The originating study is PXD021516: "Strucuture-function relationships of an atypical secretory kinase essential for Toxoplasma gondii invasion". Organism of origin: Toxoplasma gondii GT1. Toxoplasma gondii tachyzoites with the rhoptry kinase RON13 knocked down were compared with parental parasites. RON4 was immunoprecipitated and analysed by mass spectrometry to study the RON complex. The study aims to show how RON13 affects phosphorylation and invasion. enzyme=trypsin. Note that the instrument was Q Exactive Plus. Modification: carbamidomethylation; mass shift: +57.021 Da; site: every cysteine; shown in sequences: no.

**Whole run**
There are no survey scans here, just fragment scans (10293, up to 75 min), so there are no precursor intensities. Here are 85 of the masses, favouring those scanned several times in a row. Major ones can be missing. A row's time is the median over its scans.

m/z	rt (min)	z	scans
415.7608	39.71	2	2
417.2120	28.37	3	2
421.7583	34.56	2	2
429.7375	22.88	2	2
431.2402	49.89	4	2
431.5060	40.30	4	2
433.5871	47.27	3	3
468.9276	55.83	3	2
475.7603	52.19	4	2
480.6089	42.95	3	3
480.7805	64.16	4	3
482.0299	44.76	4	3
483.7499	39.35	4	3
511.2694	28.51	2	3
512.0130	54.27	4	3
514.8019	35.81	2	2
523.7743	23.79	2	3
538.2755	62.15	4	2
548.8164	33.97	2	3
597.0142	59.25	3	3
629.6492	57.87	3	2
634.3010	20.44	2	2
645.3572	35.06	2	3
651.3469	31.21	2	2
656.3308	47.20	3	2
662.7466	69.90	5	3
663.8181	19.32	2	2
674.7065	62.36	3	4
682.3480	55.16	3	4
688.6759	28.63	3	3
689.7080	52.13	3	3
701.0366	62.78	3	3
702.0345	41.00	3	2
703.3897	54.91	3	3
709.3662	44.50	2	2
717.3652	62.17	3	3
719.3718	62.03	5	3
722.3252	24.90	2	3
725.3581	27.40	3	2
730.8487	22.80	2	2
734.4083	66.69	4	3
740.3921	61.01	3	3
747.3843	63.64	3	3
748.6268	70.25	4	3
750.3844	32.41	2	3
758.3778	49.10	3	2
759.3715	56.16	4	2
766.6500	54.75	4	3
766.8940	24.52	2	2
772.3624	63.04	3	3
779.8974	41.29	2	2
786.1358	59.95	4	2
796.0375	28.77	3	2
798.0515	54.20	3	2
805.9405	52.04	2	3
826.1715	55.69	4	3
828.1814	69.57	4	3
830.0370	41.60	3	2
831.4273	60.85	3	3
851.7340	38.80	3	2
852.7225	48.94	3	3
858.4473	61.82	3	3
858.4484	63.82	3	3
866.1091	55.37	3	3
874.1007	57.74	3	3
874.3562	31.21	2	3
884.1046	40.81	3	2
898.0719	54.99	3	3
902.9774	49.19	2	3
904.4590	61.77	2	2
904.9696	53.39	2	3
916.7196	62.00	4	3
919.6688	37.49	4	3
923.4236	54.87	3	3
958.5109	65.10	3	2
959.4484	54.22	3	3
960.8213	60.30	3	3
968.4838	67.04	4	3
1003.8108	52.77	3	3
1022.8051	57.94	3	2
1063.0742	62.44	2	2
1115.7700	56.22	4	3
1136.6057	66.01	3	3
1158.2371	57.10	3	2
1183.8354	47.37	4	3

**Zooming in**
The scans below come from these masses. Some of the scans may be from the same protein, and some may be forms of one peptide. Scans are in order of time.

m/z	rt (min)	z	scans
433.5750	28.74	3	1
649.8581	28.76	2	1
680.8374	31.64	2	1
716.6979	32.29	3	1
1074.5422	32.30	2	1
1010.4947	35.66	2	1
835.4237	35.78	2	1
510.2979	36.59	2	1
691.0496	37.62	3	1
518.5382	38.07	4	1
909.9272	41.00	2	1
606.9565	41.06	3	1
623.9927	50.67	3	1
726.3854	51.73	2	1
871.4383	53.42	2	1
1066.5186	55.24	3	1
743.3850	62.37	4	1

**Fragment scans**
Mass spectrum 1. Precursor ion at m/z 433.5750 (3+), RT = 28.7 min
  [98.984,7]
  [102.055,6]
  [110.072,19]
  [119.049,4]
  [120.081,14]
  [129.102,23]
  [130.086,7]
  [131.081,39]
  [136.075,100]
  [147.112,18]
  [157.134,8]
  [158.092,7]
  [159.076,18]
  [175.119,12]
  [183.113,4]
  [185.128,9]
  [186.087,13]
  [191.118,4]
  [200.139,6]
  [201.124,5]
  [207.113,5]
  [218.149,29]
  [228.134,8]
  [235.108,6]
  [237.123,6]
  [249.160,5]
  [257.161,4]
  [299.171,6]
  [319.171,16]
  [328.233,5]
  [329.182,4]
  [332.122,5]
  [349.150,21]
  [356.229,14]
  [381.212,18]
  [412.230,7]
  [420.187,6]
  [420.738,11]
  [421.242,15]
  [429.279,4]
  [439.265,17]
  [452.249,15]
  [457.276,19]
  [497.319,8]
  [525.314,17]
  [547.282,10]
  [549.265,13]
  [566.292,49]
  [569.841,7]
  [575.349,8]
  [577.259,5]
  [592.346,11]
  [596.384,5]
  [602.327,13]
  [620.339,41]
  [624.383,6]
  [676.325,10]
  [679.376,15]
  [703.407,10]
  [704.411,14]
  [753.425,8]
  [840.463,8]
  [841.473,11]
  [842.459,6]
Top hit: KAGVTYINAYAK (secure)
Protein: Thioredoxin reductase (TGGT1_309730, S7W164)
Fragment ions: 147.112 (y1 +K) | 218.149 (y2 +A) | 381.212 (y3 +Y) | 452.249 (y4 +A) | 566.292 (y5 +N) | 679.376 (y6 +I) | 200.139 (b2 +KA) | 257.161 (b3 +G) | 356.229 (b4 +V) | 457.276 (b5 +T) | 620.339 (b6 +Y) | 129.102 (y1-H2O) | 130.086 (y1-NH3) | 201.124 (y2-NH3) | 549.265 (y5-NH3) | 183.113 (b2-NH3) | 439.265 (b5-H2O) | 602.327 (b6-H2O) | 328.233 (a4) | 429.279 (a5) | 592.346 (a6) | 158.092 (internal NA-CO) | 186.087 (internal NA) | 207.113 (internal AY-CO) | 228.134 (internal IN) | 235.108 (internal AY) | 299.171 (internal INA) | 329.182 (internal AGVT) | 349.150 (internal NAY) | 420.187 (internal NAYA) | 136.075 (Y immonium)
Likely interfering peptide: RPGTLVEIDSGR/3 at m/z 433.91, with 175.119 (y1) | 319.171 (y3) | 412.230 (b4) | 525.314 (b5) | 547.282 (y5) | 624.383 (b6) | 676.325 (y6) | 753.425 (b7)

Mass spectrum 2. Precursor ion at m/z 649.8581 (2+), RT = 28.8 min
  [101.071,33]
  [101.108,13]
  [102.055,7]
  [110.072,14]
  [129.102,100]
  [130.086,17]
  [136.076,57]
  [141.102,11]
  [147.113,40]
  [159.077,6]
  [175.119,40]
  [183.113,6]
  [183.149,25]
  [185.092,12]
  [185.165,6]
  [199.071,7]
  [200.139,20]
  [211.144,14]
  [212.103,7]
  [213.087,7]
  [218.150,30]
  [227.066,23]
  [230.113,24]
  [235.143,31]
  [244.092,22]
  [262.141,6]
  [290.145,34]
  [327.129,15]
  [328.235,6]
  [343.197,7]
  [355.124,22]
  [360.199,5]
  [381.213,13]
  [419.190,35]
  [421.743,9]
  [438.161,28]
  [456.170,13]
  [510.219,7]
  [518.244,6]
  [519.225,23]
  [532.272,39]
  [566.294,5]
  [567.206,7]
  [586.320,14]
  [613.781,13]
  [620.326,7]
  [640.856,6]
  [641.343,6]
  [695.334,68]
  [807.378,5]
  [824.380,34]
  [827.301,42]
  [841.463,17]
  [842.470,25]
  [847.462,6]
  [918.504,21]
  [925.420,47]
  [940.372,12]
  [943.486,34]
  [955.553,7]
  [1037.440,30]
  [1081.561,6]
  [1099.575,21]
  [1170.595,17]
Same neutral mass as scan 1, in a different charge state and at about the same time. Shared peaks include scan 1's b2, y1, y2, y3 and y5.
Top hit: KAGVTYINAYAK (secure)
Protein: Thioredoxin reductase (TGGT1_309730, S7W164)
Fragment ions: 147.113 (y1 +K) | 218.150 (y2 +A) | 381.213 (y3 +Y) | 566.294 (y5 +NA) | 943.486 (y8 +TYI) | 1099.575 (y10 +GV) | 200.139 (b2 +KA) | 847.462 (b8) | 918.504 (b9 +A) | 1081.561 (b10 +Y) | 129.102 (y1-H2O) | 130.086 (y1-NH3) | 183.113 (b2-NH3) | 101.108 (a1) | 640.856 (precursor-H2O^2+) | 641.343 (precursor-NH3^2+) | 136.076 (Y immonium)
Likely interfering peptide: EDQTEYLEDR/2 at m/z 649.28, with 175.119 (y1) | 290.145 (y2) | 419.190 (y3) | 532.272 (y4) | 695.334 (y5) | 824.380 (y6) | 925.420 (y7)

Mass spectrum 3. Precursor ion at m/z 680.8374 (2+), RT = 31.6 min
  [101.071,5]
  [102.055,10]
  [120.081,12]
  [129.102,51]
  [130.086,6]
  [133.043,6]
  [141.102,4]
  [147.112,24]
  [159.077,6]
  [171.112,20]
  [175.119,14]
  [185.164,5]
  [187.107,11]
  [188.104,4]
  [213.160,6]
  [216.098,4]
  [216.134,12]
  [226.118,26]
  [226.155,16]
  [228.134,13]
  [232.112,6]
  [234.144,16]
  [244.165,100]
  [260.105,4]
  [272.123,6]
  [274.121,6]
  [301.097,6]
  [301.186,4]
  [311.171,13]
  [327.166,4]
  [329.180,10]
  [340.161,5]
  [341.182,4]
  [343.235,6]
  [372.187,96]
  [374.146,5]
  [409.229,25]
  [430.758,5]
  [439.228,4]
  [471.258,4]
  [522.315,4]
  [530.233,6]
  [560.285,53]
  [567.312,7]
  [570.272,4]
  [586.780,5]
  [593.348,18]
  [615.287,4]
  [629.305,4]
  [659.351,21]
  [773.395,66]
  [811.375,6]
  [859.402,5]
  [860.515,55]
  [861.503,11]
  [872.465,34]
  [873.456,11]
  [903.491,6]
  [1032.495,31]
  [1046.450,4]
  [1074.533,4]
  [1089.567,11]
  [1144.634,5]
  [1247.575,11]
Top hit: LGGTCVNVGCVPK (secure)
Protein: Thioredoxin reductase (TGGT1_309730, S7W164)
Fragment ions: 147.112 (y1 +K) | 244.165 (y2 +P) | 343.235 (y3 +V) | 560.285 (y5 +GC) | 659.351 (y6 +V) | 773.395 (y7 +N) | 872.465 (y8 +V) | 1032.495 (y9 +C) | 1247.575 (y12 +GGT) | 171.112 (b2 +LG) | 228.134 (b3 +G) | 329.180 (b4 +T) | 129.102 (y1-H2O) | 130.086 (y1-NH3) | 226.155 (y2-H2O) | 586.780 (y11-H2O^2+) | 615.287 (y12-H2O^2+) | 311.171 (b4-H2O) | 570.272 (b6-H2O) | 301.186 (a4) | 159.077 (internal GT) | 216.098 (internal GGT) | 232.112 (internal CV-CO) | 260.105 (internal CV) | 374.146 (internal CVN) | 133.043 (C(cam) immonium)

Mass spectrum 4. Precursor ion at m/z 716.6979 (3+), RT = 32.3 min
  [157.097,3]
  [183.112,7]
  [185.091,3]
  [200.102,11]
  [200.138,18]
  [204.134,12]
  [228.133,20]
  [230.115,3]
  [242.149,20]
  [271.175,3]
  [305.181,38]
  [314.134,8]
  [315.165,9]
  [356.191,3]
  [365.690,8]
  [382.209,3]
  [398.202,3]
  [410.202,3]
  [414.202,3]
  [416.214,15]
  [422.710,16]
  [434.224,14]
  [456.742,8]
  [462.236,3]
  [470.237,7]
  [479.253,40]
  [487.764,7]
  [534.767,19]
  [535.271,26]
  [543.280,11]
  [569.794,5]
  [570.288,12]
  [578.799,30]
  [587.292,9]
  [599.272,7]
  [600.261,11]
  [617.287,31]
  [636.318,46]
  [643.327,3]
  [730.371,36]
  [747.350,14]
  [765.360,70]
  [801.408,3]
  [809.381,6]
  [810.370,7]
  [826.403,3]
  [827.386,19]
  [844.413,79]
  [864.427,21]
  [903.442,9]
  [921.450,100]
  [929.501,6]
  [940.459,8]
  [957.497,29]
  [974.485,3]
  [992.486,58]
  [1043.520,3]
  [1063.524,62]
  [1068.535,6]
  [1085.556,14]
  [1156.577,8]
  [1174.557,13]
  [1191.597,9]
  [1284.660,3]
Top hit: KADTSNLNLQAAGVETTETGK (secure)
Protein: Thioredoxin reductase (TGGT1_309730, S7W164)
Fragment ions: 204.134 (y2 +GK) | 305.181 (y3 +T) | 434.224 (y4 +E) | 535.271 (y5 +T) | 636.318 (y6 +T) | 765.360 (y7 +E) | 864.427 (y8 +V) | 921.450 (y9 +G) | 992.486 (y10 +A) | 1063.524 (y11 +A) | 200.138 (b2 +KA) | 315.165 (b3 +D) | 416.214 (b4 +T) | 617.287 (b6 +SN) | 730.371 (b7 +L) | 365.690 (b7^2+) | 844.413 (b8 +N) | 422.710 (b8^2+) | 957.497 (b9 +L) | 479.253 (b9^2+) | 1085.556 (b10 +Q) | 543.280 (b10^2+) | 578.799 (b11^2+ +A) | 1284.660 (b13 +AG) | 747.350 (y7-H2O) | 903.442 (y9-H2O) | 974.485 (y10-H2O) | 1174.557 (y12-NH3) | 587.292 (y12-H2O^2+) | 183.112 (b2-NH3) | 398.202 (b4-H2O) | 599.272 (b6-H2O) | 600.261 (b6-NH3) | 826.403 (b8-H2O) | 827.386 (b8-NH3) | 1068.535 (b10-NH3) | 534.767 (b10-NH3^2+) | 569.794 (b11-H2O^2+) | 570.288 (b11-NH3^2+) | 929.501 (a9) | 157.097 (internal GV) | 200.102 (internal QA) | 228.133 (internal NL) | 242.149 (internal LQ) | 356.191 (internal NLQ)

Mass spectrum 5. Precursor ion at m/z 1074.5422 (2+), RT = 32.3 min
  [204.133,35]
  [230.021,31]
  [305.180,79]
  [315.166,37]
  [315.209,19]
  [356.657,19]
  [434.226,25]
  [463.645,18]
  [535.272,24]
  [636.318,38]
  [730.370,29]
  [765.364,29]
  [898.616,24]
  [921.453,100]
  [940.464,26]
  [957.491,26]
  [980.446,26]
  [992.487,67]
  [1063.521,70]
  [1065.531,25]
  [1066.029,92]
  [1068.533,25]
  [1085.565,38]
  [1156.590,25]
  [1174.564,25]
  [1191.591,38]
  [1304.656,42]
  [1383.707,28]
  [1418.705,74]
The same neutral mass as scan 4, at another charge and at about the same time. Recurring here: that scan's y3, y4, y5, y6, y7, y9, y10 and y11.
Top hit: KADTSNLNLQAAGVETTETGK (secure)
Protein: Thioredoxin reductase (TGGT1_309730, S7W164)
Fragment ions: 204.133 (y2 +GK) | 305.180 (y3 +T) | 434.226 (y4 +E) | 535.272 (y5 +T) | 636.318 (y6 +T) | 765.364 (y7 +E) | 921.453 (y9 +GV) | 992.487 (y10 +A) | 1063.521 (y11 +A) | 1191.591 (y12 +Q) | 1304.656 (y13 +L) | 1418.705 (y14 +N) | 315.166 (b3 +KAD) | 730.370 (b7) | 957.491 (b9 +NL) | 1085.565 (b10 +Q) | 1156.590 (b11 +A) | 1383.707 (b14 +AGV) | 1174.564 (y12-NH3) | 940.464 (b9-NH3) | 1068.533 (b10-NH3) | 1065.531 (precursor-H2O^2+) | 1066.029 (precursor-NH3^2+)

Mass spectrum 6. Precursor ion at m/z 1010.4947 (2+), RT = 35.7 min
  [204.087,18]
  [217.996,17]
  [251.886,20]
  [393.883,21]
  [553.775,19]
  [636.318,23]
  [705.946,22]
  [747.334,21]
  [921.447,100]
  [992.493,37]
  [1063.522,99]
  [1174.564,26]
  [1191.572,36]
Compared with scan 5, the neutral mass is about 128.10 Da lighter. Shared peaks include scan 5's y6, y9, y10, y11 and y12.
Top hit: ADTSNLNLQAAGVETTETGK (probable)
Protein: Thioredoxin reductase (TGGT1_309730, S7W164)
Fragment ions: 636.318 (y6) | 921.447 (y9 +GVE) | 992.493 (y10 +A) | 1063.522 (y11 +A) | 1191.572 (y12 +Q) | 1174.564 (y12-NH3)

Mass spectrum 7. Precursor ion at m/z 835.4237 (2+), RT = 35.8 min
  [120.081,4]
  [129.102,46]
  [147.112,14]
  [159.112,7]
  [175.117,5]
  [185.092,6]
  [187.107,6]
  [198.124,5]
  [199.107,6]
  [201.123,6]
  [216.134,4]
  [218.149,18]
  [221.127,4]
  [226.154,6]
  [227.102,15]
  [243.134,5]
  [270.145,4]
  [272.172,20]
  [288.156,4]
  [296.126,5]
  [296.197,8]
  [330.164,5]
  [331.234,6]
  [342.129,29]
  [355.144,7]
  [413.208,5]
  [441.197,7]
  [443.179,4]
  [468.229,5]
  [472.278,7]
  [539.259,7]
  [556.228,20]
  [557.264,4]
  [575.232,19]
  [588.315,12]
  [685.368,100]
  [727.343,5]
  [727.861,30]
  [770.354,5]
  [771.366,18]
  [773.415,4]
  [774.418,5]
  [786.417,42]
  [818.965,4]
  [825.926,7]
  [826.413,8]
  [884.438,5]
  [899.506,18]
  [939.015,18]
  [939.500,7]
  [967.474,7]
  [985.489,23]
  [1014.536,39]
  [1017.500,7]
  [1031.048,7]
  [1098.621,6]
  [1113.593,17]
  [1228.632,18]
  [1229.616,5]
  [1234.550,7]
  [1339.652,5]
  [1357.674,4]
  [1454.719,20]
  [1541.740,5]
Top hit: KSPEDVDITPPCLAK (secure)
Protein: Thioredoxin reductase (TGGT1_309730, S7W164)
Fragment ions: 147.112 (y1 +K) | 218.149 (y2 +A) | 331.234 (y3 +L) | 588.315 (y5 +PC) | 685.368 (y6 +P) | 786.417 (y7 +T) | 899.506 (y8 +I) | 1014.536 (y9 +D) | 1113.593 (y10 +V) | 1228.632 (y11 +D) | 1357.674 (y12 +E) | 1454.719 (y13 +P) | 727.861 (y13^2+) | 1541.740 (y14 +S) | 216.134 (b2 +KS) | 557.264 (b5 +PED) | 771.366 (b7 +VD) | 884.438 (b8 +I) | 985.489 (b9 +T) | 129.102 (y1-H2O) | 201.123 (y2-NH3) | 1339.652 (y12-H2O) | 198.124 (b2-H2O) | 199.107 (b2-NH3) | 967.474 (b9-H2O) | 826.413 (precursor-H2O^2+) | 185.092 (internal SP) | 227.102 (internal PE) | 330.164 (internal DIT) | 342.129 (internal PED) | 355.144 (internal PPC) | 441.197 (internal PEDV) | 468.229 (internal PPCL) | 556.228 (internal PEDVD)

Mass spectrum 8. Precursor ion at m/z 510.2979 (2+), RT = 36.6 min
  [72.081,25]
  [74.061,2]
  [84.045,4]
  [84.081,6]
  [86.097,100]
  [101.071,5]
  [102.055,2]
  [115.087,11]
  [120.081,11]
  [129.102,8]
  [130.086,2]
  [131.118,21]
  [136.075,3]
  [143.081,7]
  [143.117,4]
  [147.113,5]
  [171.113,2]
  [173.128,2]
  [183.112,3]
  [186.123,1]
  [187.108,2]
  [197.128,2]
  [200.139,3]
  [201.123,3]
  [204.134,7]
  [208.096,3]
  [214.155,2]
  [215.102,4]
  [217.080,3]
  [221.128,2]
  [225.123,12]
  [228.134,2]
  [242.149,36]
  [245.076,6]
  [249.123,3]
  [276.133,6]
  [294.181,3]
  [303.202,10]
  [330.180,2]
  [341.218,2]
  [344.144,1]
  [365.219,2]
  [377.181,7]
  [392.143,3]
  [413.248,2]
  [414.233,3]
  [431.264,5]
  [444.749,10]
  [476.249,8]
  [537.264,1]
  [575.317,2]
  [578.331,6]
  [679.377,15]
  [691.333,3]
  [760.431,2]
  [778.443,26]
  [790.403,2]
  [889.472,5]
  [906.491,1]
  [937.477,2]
Top hit: IQVTFQVGK (secure)
Protein: Thioredoxin reductase (TGGT1_309730, S7W164)
Fragment ions: 147.113 (y1 +K) | 204.134 (y2 +G) | 303.202 (y3 +V) | 431.264 (y4 +Q) | 578.331 (y5 +F) | 679.377 (y6 +T) | 778.443 (y7 +V) | 242.149 (b2 +IQ) | 341.218 (b3 +V) | 129.102 (y1-H2O) | 130.086 (y1-NH3) | 186.123 (y2-H2O) | 187.108 (y2-NH3) | 413.248 (y4-H2O) | 414.233 (y4-NH3) | 760.431 (y7-H2O) | 889.472 (y8-NH3) | 444.749 (y8-H2O^2+) | 225.123 (b2-NH3) | 214.155 (a2) | 173.128 (internal VT-CO) | 183.112 (internal VT-H2O) | 200.139 (internal QV-CO) | 201.123 (internal VT) | 221.128 (internal TF-CO) | 228.134 (internal QV) | 249.123 (internal TF) | 276.133 (internal FQ) | 377.181 (internal TFQ) | 476.249 (internal QVTF) | 72.081 (V immonium) | 74.061 (T immonium) | 84.045 (Q-NH3 immonium) | 84.081 (K-NH3 immonium) | 86.097 (L/I immonium) | 101.071 (Q immonium) | 120.081 (F immonium)

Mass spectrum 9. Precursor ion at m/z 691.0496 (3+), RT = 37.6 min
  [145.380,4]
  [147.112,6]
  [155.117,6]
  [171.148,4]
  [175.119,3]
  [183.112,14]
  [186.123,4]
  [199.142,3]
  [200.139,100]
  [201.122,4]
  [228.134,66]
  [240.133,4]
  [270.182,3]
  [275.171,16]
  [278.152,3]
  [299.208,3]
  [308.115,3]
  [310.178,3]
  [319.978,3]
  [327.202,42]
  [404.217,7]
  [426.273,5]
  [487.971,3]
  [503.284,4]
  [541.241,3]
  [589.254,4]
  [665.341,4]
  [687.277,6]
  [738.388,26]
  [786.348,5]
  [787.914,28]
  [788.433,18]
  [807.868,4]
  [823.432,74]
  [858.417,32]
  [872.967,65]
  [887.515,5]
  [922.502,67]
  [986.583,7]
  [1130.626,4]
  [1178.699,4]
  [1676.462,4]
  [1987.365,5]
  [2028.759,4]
Top hit: NIVVAVGGRPHIPEEVEGAK (secure)
Protein: Thioredoxin reductase (TGGT1_309730, S7W164)
Fragment ions: 147.112 (y1 +K) | 275.171 (y3 +GA) | 404.217 (y4 +E) | 503.284 (y5 +V) | 858.417 (y8 +PEE) | 738.388 (y14^2+) | 787.914 (y15^2+ +V) | 823.432 (y16^2+ +A) | 872.967 (y17^2+ +V) | 922.502 (y18^2+ +V) | 228.134 (b2 +NI) | 327.202 (b3 +V) | 426.273 (b4 +V) | 201.122 (y2-NH3) | 310.178 (b3-NH3) | 200.139 (a2) | 299.208 (a3) | 171.148 (internal VV-CO) | 199.142 (internal VV) | 270.182 (internal VVA)

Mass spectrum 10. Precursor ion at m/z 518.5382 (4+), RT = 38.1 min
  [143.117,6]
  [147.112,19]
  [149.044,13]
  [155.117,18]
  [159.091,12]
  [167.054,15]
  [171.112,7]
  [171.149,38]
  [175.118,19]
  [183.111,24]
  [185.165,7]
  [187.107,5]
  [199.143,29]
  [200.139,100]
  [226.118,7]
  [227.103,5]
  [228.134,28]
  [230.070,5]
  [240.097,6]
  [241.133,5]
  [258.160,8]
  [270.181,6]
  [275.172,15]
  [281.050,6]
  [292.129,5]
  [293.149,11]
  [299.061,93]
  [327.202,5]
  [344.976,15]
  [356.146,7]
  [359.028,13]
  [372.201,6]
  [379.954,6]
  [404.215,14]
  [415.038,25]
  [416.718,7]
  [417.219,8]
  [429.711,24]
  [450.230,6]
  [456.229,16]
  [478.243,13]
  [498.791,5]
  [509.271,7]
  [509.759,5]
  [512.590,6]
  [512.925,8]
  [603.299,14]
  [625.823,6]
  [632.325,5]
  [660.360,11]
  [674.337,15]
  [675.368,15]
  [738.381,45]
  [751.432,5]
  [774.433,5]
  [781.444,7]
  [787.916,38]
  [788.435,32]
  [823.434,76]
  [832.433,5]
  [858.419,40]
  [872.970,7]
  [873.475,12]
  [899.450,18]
Same neutral mass as scan 9, in a different charge state and at about the same time. Recurring here: scan 9's y1, y3, y4, y8, y14^2+, y15^2+, y16^2+ and y17^2+.
Top hit: NIVVAVGGRPHIPEEVEGAK (secure)
Protein: Thioredoxin reductase (TGGT1_309730, S7W164)
Fragment ions: 147.112 (y1 +K) | 275.172 (y3 +GA) | 404.215 (y4 +E) | 632.325 (y6 +EV) | 858.419 (y8 +PE) | 429.711 (y8^2+) | 738.381 (y14^2+) | 787.916 (y15^2+ +V) | 823.434 (y16^2+ +A) | 872.970 (y17^2+ +V) | 228.134 (b2 +NI) | 327.202 (b3 +V) | 200.139 (a2) | 270.181 (internal VVA) | 356.146 (internal PEE) | 873.475 (y17^2+ iso1)

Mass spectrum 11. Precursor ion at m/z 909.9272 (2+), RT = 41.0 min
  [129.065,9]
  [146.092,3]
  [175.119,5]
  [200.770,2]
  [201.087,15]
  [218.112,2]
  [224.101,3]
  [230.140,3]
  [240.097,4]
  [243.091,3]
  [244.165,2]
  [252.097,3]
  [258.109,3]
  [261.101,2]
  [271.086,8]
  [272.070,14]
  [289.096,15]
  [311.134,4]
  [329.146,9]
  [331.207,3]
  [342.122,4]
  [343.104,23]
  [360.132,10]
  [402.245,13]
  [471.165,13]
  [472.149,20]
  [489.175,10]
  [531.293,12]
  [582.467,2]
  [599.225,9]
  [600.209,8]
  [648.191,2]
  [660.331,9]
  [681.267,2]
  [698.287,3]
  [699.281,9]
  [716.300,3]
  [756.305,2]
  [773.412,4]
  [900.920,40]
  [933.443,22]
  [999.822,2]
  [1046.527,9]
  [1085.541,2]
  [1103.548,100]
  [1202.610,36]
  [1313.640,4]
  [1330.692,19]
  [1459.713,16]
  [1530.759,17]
Top hit: QCAEQVGLCLEEAGVR (secure)
Protein: Thioredoxin reductase (TGGT1_309730, S7W164)
Fragment ions: 175.119 (y1 +R) | 331.207 (y3 +GV) | 402.245 (y4 +A) | 531.293 (y5 +E) | 660.331 (y6 +E) | 773.412 (y7 +L) | 933.443 (y8 +C) | 1046.527 (y9 +L) | 1103.548 (y10 +G) | 1202.610 (y11 +V) | 1459.713 (y13 +EQ) | 1530.759 (y14 +A) | 289.096 (b2 +QC) | 360.132 (b3 +A) | 489.175 (b4 +E) | 716.300 (b6 +QV) | 1085.541 (y10-H2O) | 1313.640 (y12-NH3) | 271.086 (b2-H2O) | 272.070 (b2-NH3) | 342.122 (b3-H2O) | 343.104 (b3-NH3) | 471.165 (b4-H2O) | 472.149 (b4-NH3) | 599.225 (b5-H2O) | 600.209 (b5-NH3) | 698.287 (b6-H2O) | 699.281 (b6-NH3) | 756.305 (b7-NH3) | 261.101 (a2) | 900.920 (precursor-H2O^2+) | 129.065 (internal AG) | 201.087 (internal AE) | 240.097 (internal EQ-H2O) | 258.109 (internal EQ) | 311.134 (internal AEQ-H2O) | 329.146 (internal AEQ)

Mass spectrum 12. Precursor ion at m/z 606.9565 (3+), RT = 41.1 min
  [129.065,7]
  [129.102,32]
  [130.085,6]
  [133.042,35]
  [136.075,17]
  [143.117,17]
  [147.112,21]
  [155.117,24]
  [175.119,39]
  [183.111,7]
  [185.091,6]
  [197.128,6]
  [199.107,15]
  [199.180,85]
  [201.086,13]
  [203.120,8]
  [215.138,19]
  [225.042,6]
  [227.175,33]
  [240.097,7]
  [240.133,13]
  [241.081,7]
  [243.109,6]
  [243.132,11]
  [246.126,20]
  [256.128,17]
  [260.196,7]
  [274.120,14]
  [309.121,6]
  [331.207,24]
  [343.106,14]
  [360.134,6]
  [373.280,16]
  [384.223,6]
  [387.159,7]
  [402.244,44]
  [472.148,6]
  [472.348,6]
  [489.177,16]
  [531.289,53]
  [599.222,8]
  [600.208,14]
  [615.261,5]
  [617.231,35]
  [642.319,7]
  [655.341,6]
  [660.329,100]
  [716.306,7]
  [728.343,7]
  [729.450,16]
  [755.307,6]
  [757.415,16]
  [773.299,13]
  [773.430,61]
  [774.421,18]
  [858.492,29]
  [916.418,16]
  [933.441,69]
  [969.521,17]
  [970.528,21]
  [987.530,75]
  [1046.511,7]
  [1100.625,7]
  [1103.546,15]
Same neutral mass as scan 11, in a different charge state and at about the same time. Recurring here: that scan's y3, y4, y5, y6, y7, y8, y9 and y10.
Top hit: QCAEQVGLCLEEAGVR (secure)
Protein: Thioredoxin reductase (TGGT1_309730, S7W164)
Fragment ions: 175.119 (y1 +R) | 331.207 (y3 +GV) | 402.244 (y4 +A) | 531.289 (y5 +E) | 660.329 (y6 +E) | 773.430 (y7 +L) | 933.441 (y8 +C) | 1046.511 (y9 +L) | 1103.546 (y10 +G) | 360.134 (b3 +QCA) | 489.177 (b4 +E) | 617.231 (b5 +Q) | 716.306 (b6 +V) | 642.319 (y6-H2O) | 916.418 (y8-NH3) | 343.106 (b3-NH3) | 472.148 (b4-NH3) | 599.222 (b5-H2O) | 600.208 (b5-NH3) | 755.307 (b7-H2O) | 129.065 (internal AG) | 201.086 (internal AE) | 215.138 (internal LE-CO) | 243.132 (internal LE) | 246.126 (internal LC-CO) | 274.120 (internal LC) | 133.042 (C(cam) immonium)

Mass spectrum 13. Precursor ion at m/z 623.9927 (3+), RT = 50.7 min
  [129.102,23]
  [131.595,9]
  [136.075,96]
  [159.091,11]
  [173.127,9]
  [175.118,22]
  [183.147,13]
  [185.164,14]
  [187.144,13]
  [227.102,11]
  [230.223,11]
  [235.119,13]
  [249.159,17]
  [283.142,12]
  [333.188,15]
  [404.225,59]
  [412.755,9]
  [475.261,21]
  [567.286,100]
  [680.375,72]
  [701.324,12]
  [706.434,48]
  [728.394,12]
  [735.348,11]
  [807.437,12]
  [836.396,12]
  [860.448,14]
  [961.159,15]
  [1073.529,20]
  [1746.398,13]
Top hit: KELVEEFDTVLYATGR (probable)
Protein: Thioredoxin reductase (TGGT1_309730, S7W164)
Fragment ions: 175.118 (y1 +R) | 333.188 (y3 +TG) | 404.225 (y4 +A) | 567.286 (y5 +Y) | 680.375 (y6 +L) | 728.394 (b6) | 1073.529 (b9-H2O) | 136.075 (Y immonium)

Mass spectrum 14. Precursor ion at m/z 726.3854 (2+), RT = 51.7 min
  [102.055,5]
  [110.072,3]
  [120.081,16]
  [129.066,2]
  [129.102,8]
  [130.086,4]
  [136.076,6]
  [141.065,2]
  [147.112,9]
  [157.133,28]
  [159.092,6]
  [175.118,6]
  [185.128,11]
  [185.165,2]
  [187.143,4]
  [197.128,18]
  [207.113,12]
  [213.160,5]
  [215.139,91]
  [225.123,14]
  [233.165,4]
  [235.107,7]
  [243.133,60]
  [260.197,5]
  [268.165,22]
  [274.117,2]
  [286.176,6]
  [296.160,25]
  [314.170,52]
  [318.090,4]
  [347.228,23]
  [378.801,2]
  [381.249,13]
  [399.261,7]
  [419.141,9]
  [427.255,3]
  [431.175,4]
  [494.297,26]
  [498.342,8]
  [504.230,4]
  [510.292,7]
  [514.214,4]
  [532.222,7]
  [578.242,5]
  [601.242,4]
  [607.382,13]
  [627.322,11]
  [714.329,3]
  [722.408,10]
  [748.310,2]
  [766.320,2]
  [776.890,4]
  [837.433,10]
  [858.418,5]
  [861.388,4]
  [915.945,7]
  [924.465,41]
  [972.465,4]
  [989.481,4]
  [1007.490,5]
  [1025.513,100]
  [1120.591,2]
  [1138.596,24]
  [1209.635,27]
Top hit: ELAITSDDIFSLK (secure)
Protein: Thioredoxin reductase (TGGT1_309730, S7W164)
Fragment ions: 147.112 (y1 +K) | 260.197 (y2 +L) | 347.228 (y3 +S) | 494.297 (y4 +F) | 607.382 (y5 +I) | 722.408 (y6 +D) | 837.433 (y7 +D) | 924.465 (y8 +S) | 1025.513 (y9 +T) | 1138.596 (y10 +I) | 1209.635 (y11 +A) | 243.133 (b2 +EL) | 314.170 (b3 +A) | 427.255 (b4 +I) | 129.102 (y1-H2O) | 130.086 (y1-NH3) | 1120.591 (y10-H2O) | 225.123 (b2-H2O) | 296.160 (b3-H2O) | 510.292 (b5-H2O) | 102.055 (a1) | 215.139 (a2) | 286.176 (a3) | 399.261 (a4) | 157.133 (internal LA-CO) | 185.128 (internal LA) | 207.113 (internal FS-CO) | 235.107 (internal FS) | 318.090 (internal SDD) | 419.141 (internal TSDD) | 431.175 (internal SDDI) | 120.081 (F immonium)

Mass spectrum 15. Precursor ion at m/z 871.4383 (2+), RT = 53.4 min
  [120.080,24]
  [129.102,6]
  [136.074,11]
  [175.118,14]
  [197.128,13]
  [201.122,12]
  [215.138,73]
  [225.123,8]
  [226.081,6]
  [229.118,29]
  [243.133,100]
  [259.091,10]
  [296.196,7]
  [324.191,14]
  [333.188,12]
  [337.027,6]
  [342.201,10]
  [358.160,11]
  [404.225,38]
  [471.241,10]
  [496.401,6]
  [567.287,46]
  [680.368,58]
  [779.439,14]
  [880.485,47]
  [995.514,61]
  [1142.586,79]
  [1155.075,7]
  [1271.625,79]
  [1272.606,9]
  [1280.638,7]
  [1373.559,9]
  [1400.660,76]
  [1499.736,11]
Against scan 13, this peptide measures about 128.09 Da lighter. Shared peaks include scan 13's y1, y3, y4, y5 and y6.
Top hit: ELVEEFDTVLYATGR (secure)
Protein: Thioredoxin reductase (TGGT1_309730, S7W164)
Fragment ions: 175.118 (y1 +R) | 333.188 (y3 +TG) | 404.225 (y4 +A) | 567.287 (y5 +Y) | 680.368 (y6 +L) | 779.439 (y7 +V) | 880.485 (y8 +T) | 995.514 (y9 +D) | 1142.586 (y10 +F) | 1271.625 (y11 +E) | 1400.660 (y12 +E) | 1499.736 (y13 +V) | 243.133 (b2 +EL) | 342.201 (b3 +V) | 471.241 (b4 +E) | 225.123 (b2-H2O) | 324.191 (b3-H2O) | 215.138 (a2) | 201.122 (internal TV) | 229.118 (internal VE) | 259.091 (internal EE) | 358.160 (internal VEE) | 120.080 (F immonium) | 136.074 (Y immonium)

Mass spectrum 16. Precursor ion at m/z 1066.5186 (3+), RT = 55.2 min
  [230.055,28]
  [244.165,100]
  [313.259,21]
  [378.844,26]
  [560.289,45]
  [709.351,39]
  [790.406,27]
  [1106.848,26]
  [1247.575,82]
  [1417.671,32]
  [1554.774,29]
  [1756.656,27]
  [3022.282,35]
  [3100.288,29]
Relative to scan 3, this peptide measures about 1836.87 Da heavier. The peaks in common include scan 3's y2, y5 and y12.
Top hit: TVVFDFVQPSTQGSTWGLGGTCVNVGCVPK (uncertain)
Protein: Thioredoxin reductase (TGGT1_309730, S7W164), if the peptide is right
Fragment ions: 244.165 (y2 +PK) | 560.289 (y5 +GCV) | 1247.575 (y12) | 1417.671 (y14 +GL) | 709.351 (b6) | 790.406 (b7-H2O)

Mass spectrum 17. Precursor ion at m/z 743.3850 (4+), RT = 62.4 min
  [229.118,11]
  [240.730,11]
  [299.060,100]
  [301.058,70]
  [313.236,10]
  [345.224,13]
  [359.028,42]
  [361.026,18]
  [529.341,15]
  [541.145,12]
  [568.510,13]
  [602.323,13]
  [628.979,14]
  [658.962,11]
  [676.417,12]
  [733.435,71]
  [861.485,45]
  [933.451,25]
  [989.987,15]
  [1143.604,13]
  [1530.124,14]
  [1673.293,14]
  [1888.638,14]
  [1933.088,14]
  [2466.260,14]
Top hit: SEDEKVVGIHFVGPNAGELMQGFALAVR (probable)
Protein: Thioredoxin reductase (TGGT1_309730, S7W164)
Fragment ions: 345.224 (y3 +AVR) | 529.341 (y5 +AL) | 676.417 (y6 +F) | 733.435 (y7 +G) | 861.485 (y8 +Q) | 933.451 (b18^2+) | 989.987 (b19^2+ +L)

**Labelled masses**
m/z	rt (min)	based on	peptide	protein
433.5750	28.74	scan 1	KAGVTYINAYAK	Thioredoxin reductase (S7W164)
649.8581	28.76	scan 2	KAGVTYINAYAK	Thioredoxin reductase (S7W164)
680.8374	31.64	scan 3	LGGTCVNVGCVPK	Thioredoxin reductase (S7W164)
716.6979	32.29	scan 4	KADTSNLNLQAAGVETTETGK	Thioredoxin reductase (S7W164)
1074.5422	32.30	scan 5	KADTSNLNLQAAGVETTETGK	Thioredoxin reductase (S7W164)
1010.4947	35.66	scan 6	ADTSNLNLQAAGVETTETGK	Thioredoxin reductase (S7W164)
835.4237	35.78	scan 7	KSPEDVDITPPCLAK	Thioredoxin reductase (S7W164)
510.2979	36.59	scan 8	IQVTFQVGK	Thioredoxin reductase (S7W164)
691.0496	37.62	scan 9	NIVVAVGGRPHIPEEVEGAK	Thioredoxin reductase (S7W164)
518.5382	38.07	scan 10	NIVVAVGGRPHIPEEVEGAK	Thioredoxin reductase (S7W164)
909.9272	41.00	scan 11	QCAEQVGLCLEEAGVR	Thioredoxin reductase (S7W164)
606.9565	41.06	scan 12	QCAEQVGLCLEEAGVR	Thioredoxin reductase (S7W164)
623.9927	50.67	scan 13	KELVEEFDTVLYATGR	Thioredoxin reductase (S7W164)
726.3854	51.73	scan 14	ELAITSDDIFSLK	Thioredoxin reductase (S7W164)
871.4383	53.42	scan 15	ELVEEFDTVLYATGR	Thioredoxin reductase (S7W164)
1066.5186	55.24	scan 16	TVVFDFVQPSTQGSTWGLGGTCVNVGCVPK (uncertain)	Thioredoxin reductase (S7W164), if the peptide is right
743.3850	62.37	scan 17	SEDEKVVGIHFVGPNAGELMQGFALAVR	Thioredoxin reductase (S7W164)

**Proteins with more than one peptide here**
- Scans 1, 2, 3, 4, 5, 6, 7, 8, 9, 10, 11, 12, 13, 14, 15 and 17: 12 peptides of Thioredoxin reductase (TGGT1_309730, S7W164). These scans cover residues 202-214, 270-281, 303-335, 379-394, 412-420, 423-459, 568-582 and 588-615 of its 662 residues. Scan 16 may belong here too.